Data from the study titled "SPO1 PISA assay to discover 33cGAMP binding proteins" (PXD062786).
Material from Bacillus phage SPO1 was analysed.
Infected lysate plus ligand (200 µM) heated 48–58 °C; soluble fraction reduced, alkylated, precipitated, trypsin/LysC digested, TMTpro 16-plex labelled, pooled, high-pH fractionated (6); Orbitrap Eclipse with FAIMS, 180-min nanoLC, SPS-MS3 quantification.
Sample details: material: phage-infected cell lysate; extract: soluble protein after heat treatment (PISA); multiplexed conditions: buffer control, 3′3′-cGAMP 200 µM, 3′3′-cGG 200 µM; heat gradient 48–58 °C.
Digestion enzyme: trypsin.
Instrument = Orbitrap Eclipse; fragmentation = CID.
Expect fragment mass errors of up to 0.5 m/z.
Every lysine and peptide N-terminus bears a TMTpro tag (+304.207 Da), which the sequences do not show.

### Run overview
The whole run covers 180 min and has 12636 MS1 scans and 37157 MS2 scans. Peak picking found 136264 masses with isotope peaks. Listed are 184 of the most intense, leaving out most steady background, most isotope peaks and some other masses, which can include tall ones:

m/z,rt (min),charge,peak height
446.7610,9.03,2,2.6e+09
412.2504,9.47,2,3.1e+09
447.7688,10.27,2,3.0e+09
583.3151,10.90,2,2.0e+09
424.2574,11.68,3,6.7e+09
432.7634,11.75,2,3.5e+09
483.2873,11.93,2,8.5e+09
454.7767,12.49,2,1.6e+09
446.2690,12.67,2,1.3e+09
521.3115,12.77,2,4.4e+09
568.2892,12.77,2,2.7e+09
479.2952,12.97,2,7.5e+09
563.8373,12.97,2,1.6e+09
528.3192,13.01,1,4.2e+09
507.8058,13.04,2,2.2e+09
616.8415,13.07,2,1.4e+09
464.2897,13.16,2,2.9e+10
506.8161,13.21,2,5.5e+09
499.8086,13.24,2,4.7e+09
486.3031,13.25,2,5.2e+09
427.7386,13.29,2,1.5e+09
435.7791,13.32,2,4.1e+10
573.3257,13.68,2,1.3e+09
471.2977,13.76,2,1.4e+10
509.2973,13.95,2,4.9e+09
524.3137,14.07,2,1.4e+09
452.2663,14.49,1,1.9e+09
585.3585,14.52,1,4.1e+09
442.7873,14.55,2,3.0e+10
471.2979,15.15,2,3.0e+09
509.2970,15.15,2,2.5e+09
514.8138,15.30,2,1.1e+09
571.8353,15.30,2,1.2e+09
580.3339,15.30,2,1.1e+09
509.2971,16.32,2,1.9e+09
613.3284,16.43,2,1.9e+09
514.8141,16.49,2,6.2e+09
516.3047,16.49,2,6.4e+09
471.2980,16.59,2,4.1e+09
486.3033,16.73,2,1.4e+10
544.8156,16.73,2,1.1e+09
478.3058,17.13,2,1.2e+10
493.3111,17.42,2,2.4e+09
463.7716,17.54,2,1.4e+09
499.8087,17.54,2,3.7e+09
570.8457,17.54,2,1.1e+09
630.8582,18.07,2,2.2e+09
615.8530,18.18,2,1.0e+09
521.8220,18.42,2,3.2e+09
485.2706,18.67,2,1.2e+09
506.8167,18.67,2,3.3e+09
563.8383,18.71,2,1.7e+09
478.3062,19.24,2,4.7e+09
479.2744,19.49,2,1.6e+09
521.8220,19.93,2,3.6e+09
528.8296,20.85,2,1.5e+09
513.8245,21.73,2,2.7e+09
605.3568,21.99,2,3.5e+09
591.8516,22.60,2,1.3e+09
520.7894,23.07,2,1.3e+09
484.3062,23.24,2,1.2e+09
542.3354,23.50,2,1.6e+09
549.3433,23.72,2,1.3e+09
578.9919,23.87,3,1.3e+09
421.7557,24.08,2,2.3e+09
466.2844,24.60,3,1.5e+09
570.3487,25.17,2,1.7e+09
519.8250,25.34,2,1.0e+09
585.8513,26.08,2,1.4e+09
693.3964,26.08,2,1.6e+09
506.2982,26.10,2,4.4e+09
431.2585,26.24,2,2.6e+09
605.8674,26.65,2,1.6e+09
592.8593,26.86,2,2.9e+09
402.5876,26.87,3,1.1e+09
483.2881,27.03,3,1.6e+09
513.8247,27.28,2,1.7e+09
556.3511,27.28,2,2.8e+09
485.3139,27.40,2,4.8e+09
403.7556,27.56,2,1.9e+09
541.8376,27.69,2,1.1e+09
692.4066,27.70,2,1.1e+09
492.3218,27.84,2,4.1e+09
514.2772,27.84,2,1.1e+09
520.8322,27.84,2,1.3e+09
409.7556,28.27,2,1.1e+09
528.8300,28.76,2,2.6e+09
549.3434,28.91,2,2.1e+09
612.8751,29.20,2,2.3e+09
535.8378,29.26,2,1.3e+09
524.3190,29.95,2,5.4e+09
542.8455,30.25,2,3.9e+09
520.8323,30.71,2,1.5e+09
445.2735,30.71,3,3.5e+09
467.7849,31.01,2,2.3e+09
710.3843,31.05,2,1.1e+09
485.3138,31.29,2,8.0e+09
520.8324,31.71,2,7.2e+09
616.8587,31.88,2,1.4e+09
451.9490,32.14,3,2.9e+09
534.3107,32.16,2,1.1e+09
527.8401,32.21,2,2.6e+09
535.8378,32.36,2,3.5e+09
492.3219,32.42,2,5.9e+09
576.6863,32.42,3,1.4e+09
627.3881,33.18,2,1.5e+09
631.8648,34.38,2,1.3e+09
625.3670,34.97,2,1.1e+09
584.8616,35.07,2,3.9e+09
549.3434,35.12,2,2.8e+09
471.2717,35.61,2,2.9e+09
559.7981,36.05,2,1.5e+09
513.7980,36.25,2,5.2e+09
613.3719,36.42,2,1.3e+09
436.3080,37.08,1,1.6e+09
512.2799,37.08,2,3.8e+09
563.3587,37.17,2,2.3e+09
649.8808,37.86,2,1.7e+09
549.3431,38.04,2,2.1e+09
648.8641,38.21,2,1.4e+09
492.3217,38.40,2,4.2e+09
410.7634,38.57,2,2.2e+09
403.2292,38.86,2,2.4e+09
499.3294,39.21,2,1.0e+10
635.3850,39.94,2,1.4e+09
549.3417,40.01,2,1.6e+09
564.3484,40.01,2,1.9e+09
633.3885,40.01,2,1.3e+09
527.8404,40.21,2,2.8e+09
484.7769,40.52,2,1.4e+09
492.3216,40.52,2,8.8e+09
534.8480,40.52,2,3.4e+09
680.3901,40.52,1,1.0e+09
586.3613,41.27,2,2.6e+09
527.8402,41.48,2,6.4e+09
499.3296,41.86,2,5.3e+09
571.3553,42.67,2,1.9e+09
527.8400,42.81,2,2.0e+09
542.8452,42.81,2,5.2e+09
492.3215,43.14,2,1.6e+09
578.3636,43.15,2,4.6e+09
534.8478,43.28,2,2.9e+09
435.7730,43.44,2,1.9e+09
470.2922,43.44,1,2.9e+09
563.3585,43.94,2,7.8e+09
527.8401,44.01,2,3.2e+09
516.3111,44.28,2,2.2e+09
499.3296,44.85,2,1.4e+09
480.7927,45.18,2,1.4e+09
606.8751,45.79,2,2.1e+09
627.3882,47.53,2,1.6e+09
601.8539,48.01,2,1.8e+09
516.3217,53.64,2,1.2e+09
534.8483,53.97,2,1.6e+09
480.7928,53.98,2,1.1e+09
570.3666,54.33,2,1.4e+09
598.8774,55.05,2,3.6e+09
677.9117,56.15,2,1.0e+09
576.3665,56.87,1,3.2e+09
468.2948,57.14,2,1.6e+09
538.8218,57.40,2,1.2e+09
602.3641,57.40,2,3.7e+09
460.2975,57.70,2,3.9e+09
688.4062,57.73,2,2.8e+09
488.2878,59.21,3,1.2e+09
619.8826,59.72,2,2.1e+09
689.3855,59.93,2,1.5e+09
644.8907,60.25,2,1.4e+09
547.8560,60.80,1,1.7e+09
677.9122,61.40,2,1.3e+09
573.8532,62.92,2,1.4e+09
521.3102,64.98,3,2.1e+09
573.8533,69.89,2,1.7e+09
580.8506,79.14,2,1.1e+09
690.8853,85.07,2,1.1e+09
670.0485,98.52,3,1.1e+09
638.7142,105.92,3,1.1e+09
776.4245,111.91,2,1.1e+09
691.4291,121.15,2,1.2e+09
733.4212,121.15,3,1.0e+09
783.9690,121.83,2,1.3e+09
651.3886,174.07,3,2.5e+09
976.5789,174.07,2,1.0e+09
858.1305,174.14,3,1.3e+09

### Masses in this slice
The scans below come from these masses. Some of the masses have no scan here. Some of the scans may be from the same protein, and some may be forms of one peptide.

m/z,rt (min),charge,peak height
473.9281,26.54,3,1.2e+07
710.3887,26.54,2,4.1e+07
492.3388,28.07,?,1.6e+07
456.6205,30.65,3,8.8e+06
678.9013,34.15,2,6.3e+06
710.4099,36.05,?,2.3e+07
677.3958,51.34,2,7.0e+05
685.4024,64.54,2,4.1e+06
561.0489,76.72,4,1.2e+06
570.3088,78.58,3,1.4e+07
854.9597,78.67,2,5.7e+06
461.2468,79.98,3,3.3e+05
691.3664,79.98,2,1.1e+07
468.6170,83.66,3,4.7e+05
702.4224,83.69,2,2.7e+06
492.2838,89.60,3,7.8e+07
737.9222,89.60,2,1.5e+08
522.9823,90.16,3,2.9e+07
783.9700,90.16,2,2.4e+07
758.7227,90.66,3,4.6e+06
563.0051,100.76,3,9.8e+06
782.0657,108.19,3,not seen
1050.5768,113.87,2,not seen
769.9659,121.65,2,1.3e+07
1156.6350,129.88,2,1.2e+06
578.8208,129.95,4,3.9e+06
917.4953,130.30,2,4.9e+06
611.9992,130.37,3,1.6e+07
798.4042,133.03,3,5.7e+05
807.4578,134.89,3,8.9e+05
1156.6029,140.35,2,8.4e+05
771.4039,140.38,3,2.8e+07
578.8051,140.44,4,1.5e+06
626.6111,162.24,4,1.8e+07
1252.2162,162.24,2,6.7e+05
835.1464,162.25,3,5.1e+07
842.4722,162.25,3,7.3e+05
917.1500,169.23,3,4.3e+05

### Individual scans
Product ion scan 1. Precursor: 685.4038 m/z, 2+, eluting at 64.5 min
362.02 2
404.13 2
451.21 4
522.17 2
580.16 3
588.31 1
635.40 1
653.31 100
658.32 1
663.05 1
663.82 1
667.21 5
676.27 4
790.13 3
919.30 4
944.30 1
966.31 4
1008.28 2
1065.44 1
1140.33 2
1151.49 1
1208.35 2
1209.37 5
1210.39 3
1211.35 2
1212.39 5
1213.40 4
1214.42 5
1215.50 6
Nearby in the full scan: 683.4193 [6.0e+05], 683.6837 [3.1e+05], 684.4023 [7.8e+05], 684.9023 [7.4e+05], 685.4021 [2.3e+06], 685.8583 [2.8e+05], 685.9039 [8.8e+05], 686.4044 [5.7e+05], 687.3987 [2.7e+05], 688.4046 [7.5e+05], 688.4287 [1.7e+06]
Peak labels:
451.21 → y1+ +K
522.17 → y2+ +A
919.30 → b6+
676.27 → precursor-H2O++
Leading candidate: GPEM(ox)LAK
Confidence: 90%

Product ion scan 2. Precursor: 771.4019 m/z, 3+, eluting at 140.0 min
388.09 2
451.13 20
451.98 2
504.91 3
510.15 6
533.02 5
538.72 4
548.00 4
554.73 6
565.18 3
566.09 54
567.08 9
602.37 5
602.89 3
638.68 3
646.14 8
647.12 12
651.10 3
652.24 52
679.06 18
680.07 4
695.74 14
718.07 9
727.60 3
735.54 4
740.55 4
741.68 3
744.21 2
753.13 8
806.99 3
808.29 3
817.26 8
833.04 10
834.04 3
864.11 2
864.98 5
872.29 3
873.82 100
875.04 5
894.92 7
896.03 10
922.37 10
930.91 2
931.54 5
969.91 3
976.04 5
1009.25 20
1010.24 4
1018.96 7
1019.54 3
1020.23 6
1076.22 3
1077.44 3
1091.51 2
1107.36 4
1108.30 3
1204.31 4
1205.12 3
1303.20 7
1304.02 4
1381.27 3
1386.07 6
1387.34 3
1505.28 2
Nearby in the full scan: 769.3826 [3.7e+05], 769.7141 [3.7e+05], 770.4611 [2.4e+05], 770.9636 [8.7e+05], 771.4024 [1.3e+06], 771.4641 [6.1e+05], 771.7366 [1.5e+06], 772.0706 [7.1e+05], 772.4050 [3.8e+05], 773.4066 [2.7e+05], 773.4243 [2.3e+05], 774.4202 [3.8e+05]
Peak labels:
451.13 → y1+ +K
566.09 → y2+ +D
679.06 → y3+ +L
1009.25 → y6+ +SDQ
554.73 → y7++ +V
647.12 → y9++ +GQ
718.07 → b4+
833.04 → b5+ +D
1076.22 → b7+ +WG
538.72 → b7++
1204.31 → b8+ +Q
652.24 → b9++ +V
695.74 → b10++ +S
753.13 → b11++ +D
817.26 → b12++ +Q
873.82 → b13++ +L
548.00 → y2-H2O+
922.37 → y5+ or b14-H2O++
451.98 → y1+ M+1
567.08 → y2+ M+1
680.07 → y3+ M+1
834.04 → b5+ M+1
1010.24 → y6+ M+1
1205.12 → b8+ M+1
Leading candidate: NADIDWGQVSDQLDK
Confidence: 99%

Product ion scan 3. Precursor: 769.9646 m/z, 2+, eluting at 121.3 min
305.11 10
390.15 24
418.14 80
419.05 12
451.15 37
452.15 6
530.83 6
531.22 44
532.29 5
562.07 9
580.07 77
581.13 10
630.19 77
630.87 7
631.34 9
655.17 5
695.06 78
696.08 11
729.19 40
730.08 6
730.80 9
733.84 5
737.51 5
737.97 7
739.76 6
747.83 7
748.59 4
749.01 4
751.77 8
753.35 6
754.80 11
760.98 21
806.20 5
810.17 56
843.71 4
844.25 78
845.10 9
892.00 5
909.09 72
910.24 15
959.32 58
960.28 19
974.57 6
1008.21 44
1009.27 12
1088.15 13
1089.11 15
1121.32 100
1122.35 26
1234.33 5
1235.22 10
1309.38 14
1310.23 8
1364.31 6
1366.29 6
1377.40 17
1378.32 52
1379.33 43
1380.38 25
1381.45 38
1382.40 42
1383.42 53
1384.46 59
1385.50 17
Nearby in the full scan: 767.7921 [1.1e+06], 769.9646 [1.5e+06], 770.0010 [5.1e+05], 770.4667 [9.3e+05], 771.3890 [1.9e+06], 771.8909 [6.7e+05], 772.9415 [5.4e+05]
Peak labels:
451.15 → y1+ +K
580.07 → y2+ +E
695.06 → y3+ +D
810.17 → y4+ +D
909.09 → y5+ +V
1008.21 → y6+ +V
1121.32 → y7+ +L
418.14 → b1+ +I
531.22 → b2+ +L
630.19 → b3+ +V
729.19 → b4+ +V
844.25 → b5+ +D
959.32 → b6+ +D
1088.15 → b7+ +E
562.07 → y2-H2O+
390.15 → a1+
760.98 → precursor-H2O++
419.05 → b1+ M+1
452.15 → y1+ M+1
532.29 → b2+ M+1
581.13 → y2+ M+1
696.08 → y3+ M+1
730.08 → b4+ M+1
845.10 → b5+ M+1
910.24 → y5+ M+1
960.28 → b6+ M+1
1009.27 → y6+ M+1
1122.35 → y7+ M+1
Leading candidate: ILVVDDEK
Confidence: 99%

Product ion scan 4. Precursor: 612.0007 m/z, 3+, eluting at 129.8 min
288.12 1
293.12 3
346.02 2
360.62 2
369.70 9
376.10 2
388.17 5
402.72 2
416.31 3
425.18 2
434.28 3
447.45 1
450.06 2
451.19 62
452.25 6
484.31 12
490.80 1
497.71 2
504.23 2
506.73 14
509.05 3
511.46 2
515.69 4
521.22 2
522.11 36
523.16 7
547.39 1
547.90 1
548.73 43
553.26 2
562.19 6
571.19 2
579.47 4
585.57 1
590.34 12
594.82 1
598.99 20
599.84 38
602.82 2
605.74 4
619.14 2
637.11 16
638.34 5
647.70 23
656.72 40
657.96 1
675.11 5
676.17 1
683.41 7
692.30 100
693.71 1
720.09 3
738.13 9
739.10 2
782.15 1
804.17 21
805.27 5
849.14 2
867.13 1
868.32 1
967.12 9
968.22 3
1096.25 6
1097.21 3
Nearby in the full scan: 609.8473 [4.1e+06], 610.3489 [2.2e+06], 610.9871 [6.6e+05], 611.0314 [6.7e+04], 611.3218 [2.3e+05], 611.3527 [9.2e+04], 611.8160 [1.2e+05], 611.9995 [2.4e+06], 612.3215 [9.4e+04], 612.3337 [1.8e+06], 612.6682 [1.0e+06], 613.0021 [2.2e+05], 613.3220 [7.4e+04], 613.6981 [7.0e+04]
Peak labels:
451.19 → y1+ +K
522.11 → y2+ +A
637.11 → y3+ +D
738.13 → y4+ +T
369.70 → y4++
434.28 → y5++ +E
515.69 → y6++ +Y
562.19 → b2+ +AW
675.11 → b3+ +L
804.17 → b4+ +E
967.12 → b5+ +Y
484.31 → b5++
1096.25 → b6+ +E
548.73 → b6++
598.99 → b7++ +T
656.72 → b8++ +D
692.30 → b9++ +A
720.09 → y4-H2O+
506.73 → y6-H2O++
590.34 → b7-H2O++
647.70 → b8-H2O++
605.74 → precursor-H2O+++
452.25 → y1+ M+1
523.16 → y2+ M+1
676.17 → b3+ M+1
739.10 → y4+ M+1
805.27 → b4+ M+1
968.22 → b5+ M+1
1097.21 → b6+ M+1
Leading candidate: AWLEYETDAK
Confidence: 99%

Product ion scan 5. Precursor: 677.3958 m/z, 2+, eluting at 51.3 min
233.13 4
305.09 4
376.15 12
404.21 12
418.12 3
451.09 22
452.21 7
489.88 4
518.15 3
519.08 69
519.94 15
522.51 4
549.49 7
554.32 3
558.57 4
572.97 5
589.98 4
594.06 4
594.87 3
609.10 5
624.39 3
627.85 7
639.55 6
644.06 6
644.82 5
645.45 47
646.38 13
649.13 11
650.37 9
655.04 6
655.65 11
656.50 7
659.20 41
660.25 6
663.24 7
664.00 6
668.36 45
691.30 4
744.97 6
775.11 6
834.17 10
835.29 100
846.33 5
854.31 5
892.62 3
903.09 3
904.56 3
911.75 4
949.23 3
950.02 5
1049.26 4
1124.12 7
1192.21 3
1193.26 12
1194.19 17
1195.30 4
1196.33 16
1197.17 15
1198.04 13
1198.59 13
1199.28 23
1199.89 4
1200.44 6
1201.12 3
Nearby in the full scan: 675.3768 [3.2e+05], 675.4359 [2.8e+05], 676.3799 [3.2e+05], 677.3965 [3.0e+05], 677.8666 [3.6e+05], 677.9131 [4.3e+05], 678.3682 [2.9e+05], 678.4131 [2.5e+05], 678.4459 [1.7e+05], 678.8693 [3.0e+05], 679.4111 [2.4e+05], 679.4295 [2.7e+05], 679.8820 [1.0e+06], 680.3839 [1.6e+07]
Peak labels:
451.09 → y1+ +K
609.10 → y3+ +TG
835.29 → y5+ +PE
418.12 → y5++
404.21 → b1+ +V
519.08 → b2+ +D
846.33 → b5+ +PET
376.15 → a1+
668.36 → precursor-H2O++
452.21 → y1+ M+1
519.94 → b2+ M+1
Leading candidate: VDPETGK
Confidence: 75%

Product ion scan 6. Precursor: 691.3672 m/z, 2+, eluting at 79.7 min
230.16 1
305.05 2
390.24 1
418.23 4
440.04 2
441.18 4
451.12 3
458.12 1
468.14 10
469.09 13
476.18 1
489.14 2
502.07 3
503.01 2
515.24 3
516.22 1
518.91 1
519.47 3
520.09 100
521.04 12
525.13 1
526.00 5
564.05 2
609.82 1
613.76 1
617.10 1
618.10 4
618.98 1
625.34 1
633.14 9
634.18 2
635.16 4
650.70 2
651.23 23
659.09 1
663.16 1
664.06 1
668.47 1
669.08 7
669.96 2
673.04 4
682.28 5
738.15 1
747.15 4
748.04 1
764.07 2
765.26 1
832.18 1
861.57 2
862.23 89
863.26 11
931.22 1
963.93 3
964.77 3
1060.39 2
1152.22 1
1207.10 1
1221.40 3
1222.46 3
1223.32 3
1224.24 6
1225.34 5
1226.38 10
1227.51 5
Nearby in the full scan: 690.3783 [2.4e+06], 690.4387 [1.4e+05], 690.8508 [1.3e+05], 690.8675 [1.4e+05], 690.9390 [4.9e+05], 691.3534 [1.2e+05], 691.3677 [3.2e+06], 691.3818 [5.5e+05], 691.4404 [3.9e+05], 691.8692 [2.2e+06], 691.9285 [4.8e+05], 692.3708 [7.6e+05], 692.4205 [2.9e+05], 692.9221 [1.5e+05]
Peak labels:
520.09 → y4+
635.16 → y5+ +D
764.07 → y6+ +E
418.23 → b1+ +L
489.14 → b2+ +A
862.23 → b5+ +EED
1060.39 → b7+ +PT
305.05 → y2-NH3+
502.07 → y4-H2O+
682.28 → precursor-H2O++
521.04 → y4+ M+1
863.26 → b5+ M+1
Leading candidate: LAEEDPTFR
Confidence: 99%

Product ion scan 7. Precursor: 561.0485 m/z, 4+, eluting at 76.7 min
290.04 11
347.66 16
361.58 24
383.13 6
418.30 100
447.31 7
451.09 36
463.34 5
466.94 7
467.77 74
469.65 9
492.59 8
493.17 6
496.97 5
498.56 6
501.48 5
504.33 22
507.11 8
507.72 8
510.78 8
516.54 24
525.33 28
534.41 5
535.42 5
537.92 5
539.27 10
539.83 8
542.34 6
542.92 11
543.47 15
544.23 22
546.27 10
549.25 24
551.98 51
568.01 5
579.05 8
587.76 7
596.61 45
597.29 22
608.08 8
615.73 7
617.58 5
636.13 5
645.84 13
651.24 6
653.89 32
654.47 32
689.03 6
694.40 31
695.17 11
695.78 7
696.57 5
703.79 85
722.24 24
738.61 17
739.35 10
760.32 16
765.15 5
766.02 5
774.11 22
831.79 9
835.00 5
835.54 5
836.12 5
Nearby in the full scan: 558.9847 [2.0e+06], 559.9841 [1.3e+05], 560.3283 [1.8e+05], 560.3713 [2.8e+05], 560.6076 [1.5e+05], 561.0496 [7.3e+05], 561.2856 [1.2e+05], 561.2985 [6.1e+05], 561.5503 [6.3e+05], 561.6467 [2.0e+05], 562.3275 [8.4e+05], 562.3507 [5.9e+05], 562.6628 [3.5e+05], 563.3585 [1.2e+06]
Peak labels:
451.09 → y1+ +K
694.40 → y3+ +DQ
347.66 → y3++
504.33 → y7++
596.61 → y9++ +GQ
654.47 → y10++ +D
760.32 → y12++ +IV
651.24 → b4+
722.24 → b5+ +A
835.54 → b6+ +I
525.33 → b8++ +VD
703.79 → y11++ or b12++
831.79 → b15++ or y14++
Leading candidate: M(ox)GAAAIVDGQGNAADQK
Confidence: 99%

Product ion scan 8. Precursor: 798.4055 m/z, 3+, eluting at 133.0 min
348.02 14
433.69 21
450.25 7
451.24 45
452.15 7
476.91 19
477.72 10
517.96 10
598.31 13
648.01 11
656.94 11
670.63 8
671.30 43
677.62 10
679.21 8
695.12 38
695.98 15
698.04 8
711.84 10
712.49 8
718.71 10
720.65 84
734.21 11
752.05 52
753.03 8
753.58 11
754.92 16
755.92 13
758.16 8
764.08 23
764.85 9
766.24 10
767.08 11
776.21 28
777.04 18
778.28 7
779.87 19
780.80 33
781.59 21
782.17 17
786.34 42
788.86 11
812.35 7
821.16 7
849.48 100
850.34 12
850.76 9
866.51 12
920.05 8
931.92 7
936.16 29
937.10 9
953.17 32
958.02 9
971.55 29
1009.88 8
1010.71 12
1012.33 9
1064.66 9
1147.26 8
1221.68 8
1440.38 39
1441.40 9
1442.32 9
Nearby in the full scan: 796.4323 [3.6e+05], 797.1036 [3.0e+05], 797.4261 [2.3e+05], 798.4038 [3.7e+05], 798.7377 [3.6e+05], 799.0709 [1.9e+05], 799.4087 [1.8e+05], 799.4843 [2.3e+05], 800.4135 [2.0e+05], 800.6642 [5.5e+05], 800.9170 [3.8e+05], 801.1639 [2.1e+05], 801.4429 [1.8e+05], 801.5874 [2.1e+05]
Peak labels:
451.24 → y1+ +K
598.31 → y2+ +F
695.12 → y3+ +P
348.02 → y3++
752.05 → y4+ +G
433.69 → y5++ +N
953.17 → y6+ +S
671.30 → b9++
1440.38 → b10+ +V
720.65 → b10++
764.08 → b11++ +S
821.16 → b12++ +N
849.48 → b13++ +G
971.55 → b15++ +PF
734.21 → y4-H2O+
936.16 → y6-NH3+
711.84 → b10-H2O++
812.35 → b12-H2O++
452.15 → y1+ M+1
695.98 → y3+ M+1
753.03 → y4+ M+1
937.10 → y6-NH3+ M+1
1441.40 → b10+ M+1
Leading candidate: WNTNAGDDYVSNGPFK
Confidence: 90%

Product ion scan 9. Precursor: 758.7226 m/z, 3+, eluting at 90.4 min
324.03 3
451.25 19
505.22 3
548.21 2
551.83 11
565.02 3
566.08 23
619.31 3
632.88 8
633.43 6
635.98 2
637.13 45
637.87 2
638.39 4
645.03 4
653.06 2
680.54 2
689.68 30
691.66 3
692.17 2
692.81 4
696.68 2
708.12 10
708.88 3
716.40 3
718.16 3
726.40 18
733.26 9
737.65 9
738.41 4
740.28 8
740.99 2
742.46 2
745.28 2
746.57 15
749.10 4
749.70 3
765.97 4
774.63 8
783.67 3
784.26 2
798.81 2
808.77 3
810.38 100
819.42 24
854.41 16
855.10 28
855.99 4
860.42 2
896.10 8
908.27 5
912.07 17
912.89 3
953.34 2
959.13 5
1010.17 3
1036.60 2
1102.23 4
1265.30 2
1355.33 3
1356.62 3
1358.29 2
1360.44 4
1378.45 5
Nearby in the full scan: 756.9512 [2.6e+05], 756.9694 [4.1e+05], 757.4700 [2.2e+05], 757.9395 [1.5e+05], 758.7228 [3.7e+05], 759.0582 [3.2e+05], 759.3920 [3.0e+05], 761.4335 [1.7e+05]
Peak labels:
451.25 → y1+ +K
566.08 → y2+ +D
637.13 → y3+ +A
708.12 → y4+ +A
896.10 → y6+ +ST
696.68 → y10++
1102.23 → b9+
551.83 → b9++
1265.30 → b10+ +Y
1378.45 → b11+ +I
689.68 → b11++
733.26 → b12++ +S
783.67 → b13++ +T
819.42 → b14++ +A
855.10 → b15++ +A
912.07 → b16++ +D
1360.44 → b11-H2O+
774.63 → b13-H2O++
810.38 → b14-H2O++
Leading candidate: GSM(ox)AASGGYYISTAADK
Confidence: 99%

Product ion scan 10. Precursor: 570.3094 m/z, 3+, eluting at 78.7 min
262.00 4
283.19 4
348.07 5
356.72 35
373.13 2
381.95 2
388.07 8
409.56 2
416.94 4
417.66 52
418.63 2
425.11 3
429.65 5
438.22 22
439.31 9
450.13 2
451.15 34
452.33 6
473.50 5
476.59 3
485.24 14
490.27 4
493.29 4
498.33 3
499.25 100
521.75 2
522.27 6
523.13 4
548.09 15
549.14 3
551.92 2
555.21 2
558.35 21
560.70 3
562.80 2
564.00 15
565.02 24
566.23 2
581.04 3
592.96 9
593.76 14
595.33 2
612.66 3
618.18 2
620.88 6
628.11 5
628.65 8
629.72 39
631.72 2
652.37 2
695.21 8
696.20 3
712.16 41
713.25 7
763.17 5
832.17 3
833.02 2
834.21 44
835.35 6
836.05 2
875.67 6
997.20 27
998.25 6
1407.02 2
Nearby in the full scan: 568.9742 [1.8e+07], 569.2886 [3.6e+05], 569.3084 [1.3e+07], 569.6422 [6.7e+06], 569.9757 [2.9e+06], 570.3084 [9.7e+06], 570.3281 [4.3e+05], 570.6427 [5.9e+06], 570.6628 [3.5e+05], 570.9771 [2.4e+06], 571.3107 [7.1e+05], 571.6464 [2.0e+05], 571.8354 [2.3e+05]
Peak labels:
451.15 → y1+ +K
565.02 → y2+ +N
283.19 → y2++
712.16 → y3+ +F
356.72 → y3++
438.22 → y4++ +Y
473.50 → y5++ +A
581.04 → y7++ +TN
548.09 → b2+ +DQ
763.17 → b4+ +TN
381.95 → b4++
834.21 → b5+ +A
417.66 → b5++
997.20 → b6+ +Y
499.25 → b6++
629.72 → b8++ +FN
695.21 → y3-NH3+
490.27 → b6-H2O++
452.33 → y1+ M+1
549.14 → b2+ M+1
696.20 → y3-NH3+ M+1
713.25 → y3+ M+1
835.35 → b5+ M+1
998.25 → b6+ M+1
Leading candidate: DQTNAYFNK
Confidence: 99%

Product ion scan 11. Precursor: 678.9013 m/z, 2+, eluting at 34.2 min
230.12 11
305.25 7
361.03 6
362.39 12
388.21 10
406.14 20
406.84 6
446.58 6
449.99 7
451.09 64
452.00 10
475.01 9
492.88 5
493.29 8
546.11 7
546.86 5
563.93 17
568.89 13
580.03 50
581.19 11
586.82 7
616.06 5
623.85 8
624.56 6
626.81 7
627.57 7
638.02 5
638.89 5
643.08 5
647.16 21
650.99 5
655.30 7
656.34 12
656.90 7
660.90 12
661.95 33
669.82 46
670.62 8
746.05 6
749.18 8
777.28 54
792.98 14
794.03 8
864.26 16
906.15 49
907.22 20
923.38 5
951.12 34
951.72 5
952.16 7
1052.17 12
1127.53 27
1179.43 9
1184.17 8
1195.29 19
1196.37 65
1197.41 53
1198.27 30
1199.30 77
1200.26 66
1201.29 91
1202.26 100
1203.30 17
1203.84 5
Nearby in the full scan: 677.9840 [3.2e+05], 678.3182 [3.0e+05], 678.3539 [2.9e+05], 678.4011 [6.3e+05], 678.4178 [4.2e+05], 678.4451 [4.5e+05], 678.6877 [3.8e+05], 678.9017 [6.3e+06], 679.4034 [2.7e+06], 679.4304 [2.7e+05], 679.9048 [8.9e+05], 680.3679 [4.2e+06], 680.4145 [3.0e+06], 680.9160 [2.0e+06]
Peak labels:
451.09 → y1+ +K
580.03 → y2+ +E
792.98 → y4+ +NV
864.26 → y5+ +A
951.12 → y6+ +S
406.14 → b1+ +T
492.88 → b2+ +S
563.93 → b3+ +A
777.28 → b5+ +NV
906.15 → b6+ +E
388.21 → y4-H2O++
475.01 → b2-H2O+
546.11 → b3-H2O+
749.18 → a5+
669.82 → precursor-H2O++
452.00 → y1+ M+1
581.19 → y2+ M+1
794.03 → y4+ M+1
907.22 → b6+ M+1
Leading candidate: TSANVEK
Confidence: 90%

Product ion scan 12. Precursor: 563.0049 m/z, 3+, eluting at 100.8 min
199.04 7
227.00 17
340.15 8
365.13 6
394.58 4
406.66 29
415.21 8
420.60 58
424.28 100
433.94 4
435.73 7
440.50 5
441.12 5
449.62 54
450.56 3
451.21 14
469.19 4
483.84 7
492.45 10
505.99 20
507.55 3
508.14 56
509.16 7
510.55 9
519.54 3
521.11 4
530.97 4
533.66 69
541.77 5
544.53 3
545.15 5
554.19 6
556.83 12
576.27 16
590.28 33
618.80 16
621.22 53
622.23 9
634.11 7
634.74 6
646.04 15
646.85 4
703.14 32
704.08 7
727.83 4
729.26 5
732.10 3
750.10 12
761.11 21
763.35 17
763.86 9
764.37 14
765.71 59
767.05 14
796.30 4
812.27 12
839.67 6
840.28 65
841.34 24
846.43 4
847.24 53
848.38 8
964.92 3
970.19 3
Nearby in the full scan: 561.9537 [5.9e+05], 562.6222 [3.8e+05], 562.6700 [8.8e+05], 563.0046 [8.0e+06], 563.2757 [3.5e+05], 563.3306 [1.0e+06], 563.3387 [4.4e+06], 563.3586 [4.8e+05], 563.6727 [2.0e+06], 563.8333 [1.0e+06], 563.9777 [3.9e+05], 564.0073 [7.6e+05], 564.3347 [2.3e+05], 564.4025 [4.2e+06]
Peak labels:
451.21 → y1+ +K
508.14 → y2+ +G
621.22 → y3+ +L
750.10 → y4+ +E
847.24 → y5+ +P
424.28 → y5++
492.45 → y6++ +H
521.11 → y7++ +G
634.11 → y9++ +LI
646.04 → b3+ +DLI
703.14 → b4+ +G
840.28 → b5+ +H
420.60 → b5++
469.19 → b6++ +P
533.66 → b7++ +E
590.28 → b8++ +L
618.80 → b9++ +G
556.83 → precursor-H2O+++
509.16 → y2+ M+1
622.23 → y3+ M+1
646.85 → b3+ M+1
704.08 → b4+ M+1
841.34 → b5+ M+1
848.38 → y5+ M+1
Leading candidate: DLIGHPELGK
Confidence: 99%

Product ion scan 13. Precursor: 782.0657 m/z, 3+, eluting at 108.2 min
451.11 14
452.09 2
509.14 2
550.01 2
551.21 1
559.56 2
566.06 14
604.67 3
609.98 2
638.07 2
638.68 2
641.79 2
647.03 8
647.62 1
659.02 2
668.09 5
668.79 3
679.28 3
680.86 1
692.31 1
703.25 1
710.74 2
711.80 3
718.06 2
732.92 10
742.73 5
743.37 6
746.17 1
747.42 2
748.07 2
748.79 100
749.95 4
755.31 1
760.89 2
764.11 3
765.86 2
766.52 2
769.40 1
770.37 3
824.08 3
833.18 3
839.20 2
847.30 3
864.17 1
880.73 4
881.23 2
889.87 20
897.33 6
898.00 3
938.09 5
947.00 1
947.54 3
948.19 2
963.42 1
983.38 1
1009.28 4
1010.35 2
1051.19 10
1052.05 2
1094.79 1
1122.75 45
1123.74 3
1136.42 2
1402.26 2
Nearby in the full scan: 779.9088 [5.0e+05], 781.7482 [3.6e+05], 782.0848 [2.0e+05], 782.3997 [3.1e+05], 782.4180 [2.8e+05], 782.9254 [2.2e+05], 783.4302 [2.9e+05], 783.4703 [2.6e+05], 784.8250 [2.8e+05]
Peak labels:
451.11 → y1+ +K
566.06 → y2+ +D
679.28 → y3+ +L
1009.28 → y6+ +SDQ
647.03 → y9++ +GQV
1051.19 → b6+
668.09 → b9++ +GQV
711.80 → b10++ +S
889.87 → b13++ +DQL
880.73 → b13-H2O++
452.09 → y1+ M+1
1010.35 → y6+ M+1
1052.05 → b6+ M+1
Leading candidate: NADIDW(diox)GQVSDQLDK
Confidence: 35%

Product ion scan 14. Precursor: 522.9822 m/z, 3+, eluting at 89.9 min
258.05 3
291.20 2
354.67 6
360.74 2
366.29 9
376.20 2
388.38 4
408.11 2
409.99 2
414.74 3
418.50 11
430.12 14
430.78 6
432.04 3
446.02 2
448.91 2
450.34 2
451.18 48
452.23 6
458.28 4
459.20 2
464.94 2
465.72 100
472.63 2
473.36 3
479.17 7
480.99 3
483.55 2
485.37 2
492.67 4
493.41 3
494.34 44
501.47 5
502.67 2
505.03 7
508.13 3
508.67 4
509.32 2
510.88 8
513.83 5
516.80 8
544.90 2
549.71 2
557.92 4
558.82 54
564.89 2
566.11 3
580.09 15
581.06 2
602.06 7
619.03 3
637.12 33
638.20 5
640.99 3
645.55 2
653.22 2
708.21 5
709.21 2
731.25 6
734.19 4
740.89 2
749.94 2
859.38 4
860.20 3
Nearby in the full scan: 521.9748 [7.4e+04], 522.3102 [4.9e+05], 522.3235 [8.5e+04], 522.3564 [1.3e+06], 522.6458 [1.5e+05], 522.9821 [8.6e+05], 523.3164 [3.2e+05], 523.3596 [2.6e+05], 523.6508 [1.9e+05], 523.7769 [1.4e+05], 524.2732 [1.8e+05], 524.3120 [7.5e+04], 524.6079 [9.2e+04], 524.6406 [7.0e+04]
Peak labels:
451.18 → y1+ +K
580.09 → y2+ +E
637.12 → y3+ +G
708.21 → y4+ +A
354.67 → y4++
418.50 → y5++ +Q
731.25 → b4+
366.29 → b4++
859.38 → b5+ +Q
430.12 → b5++
465.72 → b6++ +A
494.34 → b7++ +G
558.82 → b8++ +E
516.80 → precursor-H2O+++
452.23 → y1+ M+1
581.06 → y2+ M+1
638.20 → y3+ M+1
709.21 → y4+ M+1
Leading candidate: IAIEQAGEK
Confidence: 99%

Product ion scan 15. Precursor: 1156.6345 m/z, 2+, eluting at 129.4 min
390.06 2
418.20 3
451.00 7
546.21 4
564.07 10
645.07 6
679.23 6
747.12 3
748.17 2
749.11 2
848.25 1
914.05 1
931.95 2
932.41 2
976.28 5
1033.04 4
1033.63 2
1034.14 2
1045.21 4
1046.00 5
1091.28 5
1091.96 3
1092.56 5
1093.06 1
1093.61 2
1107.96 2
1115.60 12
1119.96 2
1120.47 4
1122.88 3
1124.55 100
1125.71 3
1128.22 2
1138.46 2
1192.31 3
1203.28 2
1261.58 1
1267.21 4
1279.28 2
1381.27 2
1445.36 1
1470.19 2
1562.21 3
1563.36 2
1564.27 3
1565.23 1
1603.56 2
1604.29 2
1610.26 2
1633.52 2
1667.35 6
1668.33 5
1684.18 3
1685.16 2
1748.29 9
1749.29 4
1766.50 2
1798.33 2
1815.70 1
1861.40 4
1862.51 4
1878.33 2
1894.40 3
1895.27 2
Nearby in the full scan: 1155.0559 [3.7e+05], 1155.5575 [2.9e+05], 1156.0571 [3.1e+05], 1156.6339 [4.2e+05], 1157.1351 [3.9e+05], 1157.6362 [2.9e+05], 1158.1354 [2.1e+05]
Peak labels:
451.00 → y1+ +K
564.07 → y2+ +I
679.23 → y3+ +D
976.28 → y6+ +PEA
1120.47 → y8+ +SG
1766.50 → y14+
418.20 → b1+ +I
645.07 → b3+ +QV
932.41 → b6+ +GTE
1045.21 → b7+ +I
1192.31 → b8+ +M(ox)
1633.52 → b13+
Leading candidate: IQVGTEIM(ox)SGPEADIK
Confidence: 99%

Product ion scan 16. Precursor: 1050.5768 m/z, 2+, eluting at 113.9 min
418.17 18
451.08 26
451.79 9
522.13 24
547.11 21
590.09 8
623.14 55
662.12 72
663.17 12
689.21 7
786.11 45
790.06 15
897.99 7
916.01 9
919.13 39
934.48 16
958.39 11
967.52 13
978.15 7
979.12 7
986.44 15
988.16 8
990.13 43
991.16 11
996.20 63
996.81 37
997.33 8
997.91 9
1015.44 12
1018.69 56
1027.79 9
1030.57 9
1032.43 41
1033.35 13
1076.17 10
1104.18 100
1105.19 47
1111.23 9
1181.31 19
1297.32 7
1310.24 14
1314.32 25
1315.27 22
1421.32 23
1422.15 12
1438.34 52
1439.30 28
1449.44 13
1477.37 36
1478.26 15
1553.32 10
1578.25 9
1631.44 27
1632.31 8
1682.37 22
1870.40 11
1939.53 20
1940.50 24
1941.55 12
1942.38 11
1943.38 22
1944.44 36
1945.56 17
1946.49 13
Peak labels:
451.08 → y1+ +K
522.13 → y2+ +A
623.14 → y3+ +T
786.11 → y4+ +Y
996.20 → y6+ +PL
1181.31 → y8+ +AN
1310.24 → y9+ +E
1438.34 → y10+ +Q
1553.32 → y11+ +D
1682.37 → y12+ +E
418.17 → b1+ +I
547.11 → b2+ +E
662.12 → b3+ +D
790.06 → b4+ +Q
919.13 → b5+ +E
990.13 → b6+ +A
1104.18 → b7+ +N
1314.32 → b9+ +PL
1477.37 → b10+ +Y
978.15 → y6-H2O+
1297.32 → b9-NH3+
1631.44 → b12-H2O+
1076.17 → a7+
1449.44 → a10+
663.17 → b3+ M+1
991.16 → b6+ M+1
1105.19 → b7+ M+1
1315.27 → b9+ M+1
1439.30 → y10+ M+1
1478.26 → b10+ M+1
1632.31 → b12-H2O+ M+1
Leading candidate: IEDQEANPLYTAK
Confidence: 99%

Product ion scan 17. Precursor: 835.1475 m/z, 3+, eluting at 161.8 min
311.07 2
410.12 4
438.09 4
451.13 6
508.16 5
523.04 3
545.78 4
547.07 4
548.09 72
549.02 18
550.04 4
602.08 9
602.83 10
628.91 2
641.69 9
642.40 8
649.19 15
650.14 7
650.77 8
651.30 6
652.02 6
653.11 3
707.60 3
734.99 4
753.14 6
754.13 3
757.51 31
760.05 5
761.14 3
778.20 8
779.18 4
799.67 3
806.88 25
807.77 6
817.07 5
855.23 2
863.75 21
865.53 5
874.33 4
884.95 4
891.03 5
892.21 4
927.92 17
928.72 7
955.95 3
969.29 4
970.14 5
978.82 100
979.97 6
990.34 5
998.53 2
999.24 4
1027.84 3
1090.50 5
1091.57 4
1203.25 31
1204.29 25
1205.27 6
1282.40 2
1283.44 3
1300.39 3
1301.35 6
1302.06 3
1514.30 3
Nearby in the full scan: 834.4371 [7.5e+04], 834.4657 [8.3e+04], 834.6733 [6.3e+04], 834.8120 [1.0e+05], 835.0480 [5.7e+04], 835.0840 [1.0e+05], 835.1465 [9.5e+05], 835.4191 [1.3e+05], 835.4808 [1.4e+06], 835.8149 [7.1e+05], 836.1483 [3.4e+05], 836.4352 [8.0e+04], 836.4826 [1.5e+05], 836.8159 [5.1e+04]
Peak labels:
451.13 → y1+ +K
548.09 → y2+ +P
649.19 → y3+ +T
778.20 → y4+ +E
990.34 → y6+ +VL
1300.39 → b10+
757.51 → b12++ +NV
806.88 → b13++ +V
863.75 → b14++ +L
927.92 → b15++ +E
978.82 → b16++ +T
874.33 → y5-NH3+
969.29 → b16-H2O++
602.08 → b9++ or y8++
641.69 → b10-H2O++ or y9-H2O++
1203.25 → b9+ or y8+
549.02 → y2+ M+1
650.14 → y3+ M+1
779.18 → y4+ M+1
Leading candidate: AGLAEESQIPNVVLETPK
Confidence: 99%

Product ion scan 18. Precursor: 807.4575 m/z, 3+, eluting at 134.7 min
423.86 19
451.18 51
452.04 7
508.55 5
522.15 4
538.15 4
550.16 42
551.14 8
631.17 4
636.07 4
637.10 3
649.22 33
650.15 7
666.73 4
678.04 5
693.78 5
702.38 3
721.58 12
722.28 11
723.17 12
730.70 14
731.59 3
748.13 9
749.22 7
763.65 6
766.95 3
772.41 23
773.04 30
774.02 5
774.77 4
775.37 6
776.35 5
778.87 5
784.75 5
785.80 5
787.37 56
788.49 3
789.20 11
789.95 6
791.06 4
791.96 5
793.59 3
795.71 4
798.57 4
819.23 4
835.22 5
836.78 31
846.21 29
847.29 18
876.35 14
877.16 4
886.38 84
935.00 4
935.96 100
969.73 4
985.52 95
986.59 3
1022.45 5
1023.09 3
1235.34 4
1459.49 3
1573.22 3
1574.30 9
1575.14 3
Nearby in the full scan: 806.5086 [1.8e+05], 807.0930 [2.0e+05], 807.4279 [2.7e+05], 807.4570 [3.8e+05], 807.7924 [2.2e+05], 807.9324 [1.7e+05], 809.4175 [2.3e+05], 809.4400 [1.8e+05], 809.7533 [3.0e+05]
Peak labels:
451.18 → y1+ +K
550.16 → y2+ +V
649.22 → y3+ +V
819.23 → y5+ +AV
876.35 → y6+ +G
693.78 → y11++
1235.34 → b9+
666.73 → b10++ +P
723.17 → b11++ +L
773.04 → b12++ +V
836.78 → b14++ +GA
886.38 → b15++ +V
935.96 → b16++ +V
985.52 → b17++ +V
763.65 → b12-H2O++
452.04 → y1+ M+1
551.14 → y2+ M+1
877.16 → y6+ M+1
Leading candidate: QGEGQTESNPLVGAVVVK
Confidence: 99%

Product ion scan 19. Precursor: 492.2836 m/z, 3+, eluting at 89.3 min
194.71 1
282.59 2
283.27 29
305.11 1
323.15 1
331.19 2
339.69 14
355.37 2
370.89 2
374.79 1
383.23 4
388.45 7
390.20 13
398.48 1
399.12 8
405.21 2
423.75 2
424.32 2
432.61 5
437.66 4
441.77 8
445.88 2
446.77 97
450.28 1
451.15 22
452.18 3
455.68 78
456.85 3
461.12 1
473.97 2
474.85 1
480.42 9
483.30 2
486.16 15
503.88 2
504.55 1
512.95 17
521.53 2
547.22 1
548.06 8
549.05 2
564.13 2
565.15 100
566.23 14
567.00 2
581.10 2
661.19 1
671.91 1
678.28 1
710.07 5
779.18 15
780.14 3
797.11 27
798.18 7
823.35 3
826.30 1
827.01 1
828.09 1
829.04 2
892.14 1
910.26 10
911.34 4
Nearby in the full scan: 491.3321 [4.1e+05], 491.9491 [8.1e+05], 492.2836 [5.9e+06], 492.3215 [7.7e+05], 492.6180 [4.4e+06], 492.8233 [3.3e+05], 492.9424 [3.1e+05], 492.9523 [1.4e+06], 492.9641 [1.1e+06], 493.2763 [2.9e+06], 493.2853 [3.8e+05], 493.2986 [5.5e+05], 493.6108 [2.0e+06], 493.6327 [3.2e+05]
Peak labels:
451.15 → y1+ +K
565.15 → y2+ +N
283.27 → y2++
339.69 → y3++ +I
383.23 → y4++ +S
581.10 → b2+ +FE
710.07 → b3+ +E
797.11 → b4+ +S
399.12 → b4++
910.26 → b5+ +I
455.68 → b5++
512.95 → b6++ +N
548.06 → y2-NH3+
779.18 → b4-H2O+
390.20 → b4-H2O++
446.77 → b5-H2O++
486.16 → precursor-H2O+++
549.05 → y2-NH3+ M+1
566.23 → y2+ M+1
780.14 → b4-H2O+ M+1
798.18 → b4+ M+1
911.34 → b5+ M+1
Leading candidate: FEESINK
Confidence: 99%

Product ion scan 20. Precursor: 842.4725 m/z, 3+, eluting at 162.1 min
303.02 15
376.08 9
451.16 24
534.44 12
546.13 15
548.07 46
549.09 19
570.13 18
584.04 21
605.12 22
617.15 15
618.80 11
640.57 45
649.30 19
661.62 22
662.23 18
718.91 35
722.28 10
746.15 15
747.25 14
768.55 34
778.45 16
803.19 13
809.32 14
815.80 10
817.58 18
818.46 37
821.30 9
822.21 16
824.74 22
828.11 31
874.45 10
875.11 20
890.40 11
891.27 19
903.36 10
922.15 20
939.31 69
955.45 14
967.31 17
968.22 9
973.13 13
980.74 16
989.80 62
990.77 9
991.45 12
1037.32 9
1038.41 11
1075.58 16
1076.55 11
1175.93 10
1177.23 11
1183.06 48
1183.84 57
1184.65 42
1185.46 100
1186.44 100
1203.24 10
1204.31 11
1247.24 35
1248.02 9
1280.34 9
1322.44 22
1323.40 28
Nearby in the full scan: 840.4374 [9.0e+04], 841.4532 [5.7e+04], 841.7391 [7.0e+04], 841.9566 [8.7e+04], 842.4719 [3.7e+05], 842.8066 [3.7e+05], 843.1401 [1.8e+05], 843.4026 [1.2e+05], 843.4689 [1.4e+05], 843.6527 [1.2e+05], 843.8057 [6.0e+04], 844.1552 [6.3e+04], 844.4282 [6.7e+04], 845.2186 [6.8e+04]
Peak labels: -
Leading candidate: no reliable match

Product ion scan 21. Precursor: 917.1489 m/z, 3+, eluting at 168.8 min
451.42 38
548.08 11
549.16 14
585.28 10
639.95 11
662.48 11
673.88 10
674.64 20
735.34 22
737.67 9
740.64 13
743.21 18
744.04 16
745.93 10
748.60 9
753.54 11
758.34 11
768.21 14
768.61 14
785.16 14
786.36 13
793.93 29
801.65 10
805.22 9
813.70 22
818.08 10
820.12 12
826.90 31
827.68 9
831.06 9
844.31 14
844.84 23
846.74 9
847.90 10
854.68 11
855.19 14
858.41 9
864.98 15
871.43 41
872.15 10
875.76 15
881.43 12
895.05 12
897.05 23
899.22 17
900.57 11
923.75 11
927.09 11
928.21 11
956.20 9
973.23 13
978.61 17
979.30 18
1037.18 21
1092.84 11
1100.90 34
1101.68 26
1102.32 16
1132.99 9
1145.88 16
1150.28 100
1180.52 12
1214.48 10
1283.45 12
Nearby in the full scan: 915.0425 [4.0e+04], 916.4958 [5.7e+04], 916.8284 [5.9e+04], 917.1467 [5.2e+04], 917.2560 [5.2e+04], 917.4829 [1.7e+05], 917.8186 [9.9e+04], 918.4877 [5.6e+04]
Peak labels:
451.42 → y1+ +K
826.90 → y12++
875.76 → y13++ +P
928.21 → b14++
978.61 → b15++ +T
1100.90 → b17++ +DE
1150.28 → b18++ +V
871.43 → b5+ or b13++
Leading candidate: HTVDNEPLSSLEDLTDEVK
Confidence: 90%

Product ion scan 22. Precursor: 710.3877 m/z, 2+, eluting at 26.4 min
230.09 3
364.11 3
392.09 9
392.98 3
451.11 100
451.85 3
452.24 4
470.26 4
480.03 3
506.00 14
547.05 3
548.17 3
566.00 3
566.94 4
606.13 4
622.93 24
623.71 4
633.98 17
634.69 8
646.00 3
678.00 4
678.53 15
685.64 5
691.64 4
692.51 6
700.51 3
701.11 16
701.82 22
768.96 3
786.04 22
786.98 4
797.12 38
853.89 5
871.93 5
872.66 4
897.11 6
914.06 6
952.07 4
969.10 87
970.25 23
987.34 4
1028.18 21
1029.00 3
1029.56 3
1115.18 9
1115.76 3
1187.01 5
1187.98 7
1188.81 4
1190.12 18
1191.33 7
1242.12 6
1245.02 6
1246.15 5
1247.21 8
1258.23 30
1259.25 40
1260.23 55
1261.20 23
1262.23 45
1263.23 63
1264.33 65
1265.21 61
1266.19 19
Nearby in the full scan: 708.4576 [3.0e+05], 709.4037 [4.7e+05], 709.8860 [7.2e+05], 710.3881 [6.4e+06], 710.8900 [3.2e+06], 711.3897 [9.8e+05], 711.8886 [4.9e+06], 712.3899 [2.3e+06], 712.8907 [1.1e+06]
Peak labels:
451.11 → y1+ +K
566.00 → y2+ +D
622.93 → y3+ +G
786.04 → y4+ +Y
1028.18 → y6+ +NQ
392.09 → b1+ +S
506.00 → b2+ +N
633.98 → b3+ +Q
797.12 → b4+ +Y
969.10 → b6+ +GD
897.11 → y5-NH3+
952.07 → b6-NH3+
701.11 → precursor-H2O++
701.82 → precursor-NH3++
392.98 → b1+ M+1
786.98 → y4+ M+1
970.25 → b6+ M+1
1029.00 → y6+ M+1
Leading candidate: SNQYGDK
Confidence: 99%

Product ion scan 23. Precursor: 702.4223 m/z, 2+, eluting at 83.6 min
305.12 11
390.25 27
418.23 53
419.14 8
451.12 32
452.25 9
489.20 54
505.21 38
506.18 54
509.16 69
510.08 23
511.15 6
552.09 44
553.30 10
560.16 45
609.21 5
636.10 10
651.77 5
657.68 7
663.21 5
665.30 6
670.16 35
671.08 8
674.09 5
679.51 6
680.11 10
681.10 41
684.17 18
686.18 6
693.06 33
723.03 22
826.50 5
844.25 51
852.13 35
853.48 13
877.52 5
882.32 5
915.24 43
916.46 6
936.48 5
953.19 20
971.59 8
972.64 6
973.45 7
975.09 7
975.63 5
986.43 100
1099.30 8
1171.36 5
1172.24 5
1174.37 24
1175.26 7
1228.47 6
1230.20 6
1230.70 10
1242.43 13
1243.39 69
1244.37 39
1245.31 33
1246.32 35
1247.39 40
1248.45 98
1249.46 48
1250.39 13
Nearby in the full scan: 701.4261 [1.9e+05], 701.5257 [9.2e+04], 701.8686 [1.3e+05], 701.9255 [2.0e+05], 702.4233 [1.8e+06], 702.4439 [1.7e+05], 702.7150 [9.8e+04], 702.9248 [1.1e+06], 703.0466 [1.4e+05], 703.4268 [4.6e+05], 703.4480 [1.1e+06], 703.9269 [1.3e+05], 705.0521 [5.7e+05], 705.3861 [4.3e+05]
Peak labels:
451.12 → y1+ +K
552.09 → y2+ +T
681.10 → y3+ +E
844.25 → y4+ +Y
915.24 → y5+ +A
986.43 → y6+ +A
418.23 → b1+ +L
489.20 → b2+ +A
560.16 → b3+ +A
723.03 → b4+ +Y
852.13 → b5+ +E
953.19 → b6+ +T
663.21 → y3-H2O+
390.25 → a1+
693.06 → precursor-H2O++
419.14 → b1+ M+1
452.25 → y1+ M+1
Leading candidate: LAAYETK
Confidence: 99%

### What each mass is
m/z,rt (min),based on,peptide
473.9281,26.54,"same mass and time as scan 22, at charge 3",SNQYGDK
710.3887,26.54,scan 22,SNQYGDK
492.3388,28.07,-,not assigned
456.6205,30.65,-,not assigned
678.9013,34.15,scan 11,TSANVEK
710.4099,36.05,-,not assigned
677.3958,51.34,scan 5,VDPETGK (uncertain)
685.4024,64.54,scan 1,GPEM(ox)LAK
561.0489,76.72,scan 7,M(ox)GAAAIVDGQGNAADQK
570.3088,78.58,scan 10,DQTNAYFNK
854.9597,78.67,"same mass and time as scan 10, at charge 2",DQTNAYFNK
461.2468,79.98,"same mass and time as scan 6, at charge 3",LAEEDPTFR
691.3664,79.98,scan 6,LAEEDPTFR
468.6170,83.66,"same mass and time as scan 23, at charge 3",LAAYETK
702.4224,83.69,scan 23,LAAYETK
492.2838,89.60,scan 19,FEESINK
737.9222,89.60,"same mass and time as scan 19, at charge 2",FEESINK
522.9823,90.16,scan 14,IAIEQAGEK
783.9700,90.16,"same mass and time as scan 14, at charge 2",IAIEQAGEK
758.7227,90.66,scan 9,GSM(ox)AASGGYYISTAADK
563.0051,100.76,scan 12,DLIGHPELGK
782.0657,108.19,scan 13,NADIDW(diox)GQVSDQLDK (only a guess)
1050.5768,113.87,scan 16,IEDQEANPLYTAK
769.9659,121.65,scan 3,ILVVDDEK
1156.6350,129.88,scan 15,IQVGTEIM(ox)SGPEADIK
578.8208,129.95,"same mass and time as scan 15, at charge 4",IQVGTEIM(ox)SGPEADIK
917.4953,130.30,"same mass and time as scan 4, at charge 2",AWLEYETDAK
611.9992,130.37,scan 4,AWLEYETDAK
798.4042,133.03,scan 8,WNTNAGDDYVSNGPFK
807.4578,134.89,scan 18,QGEGQTESNPLVGAVVVK
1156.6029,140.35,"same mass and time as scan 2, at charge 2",NADIDWGQVSDQLDK
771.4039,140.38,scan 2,NADIDWGQVSDQLDK
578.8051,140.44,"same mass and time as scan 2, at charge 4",NADIDWGQVSDQLDK
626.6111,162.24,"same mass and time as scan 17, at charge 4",AGLAEESQIPNVVLETPK
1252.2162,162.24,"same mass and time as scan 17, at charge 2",AGLAEESQIPNVVLETPK
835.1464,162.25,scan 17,AGLAEESQIPNVVLETPK
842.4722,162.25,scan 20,not assigned
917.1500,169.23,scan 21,HTVDNEPLSSLEDLTDEVK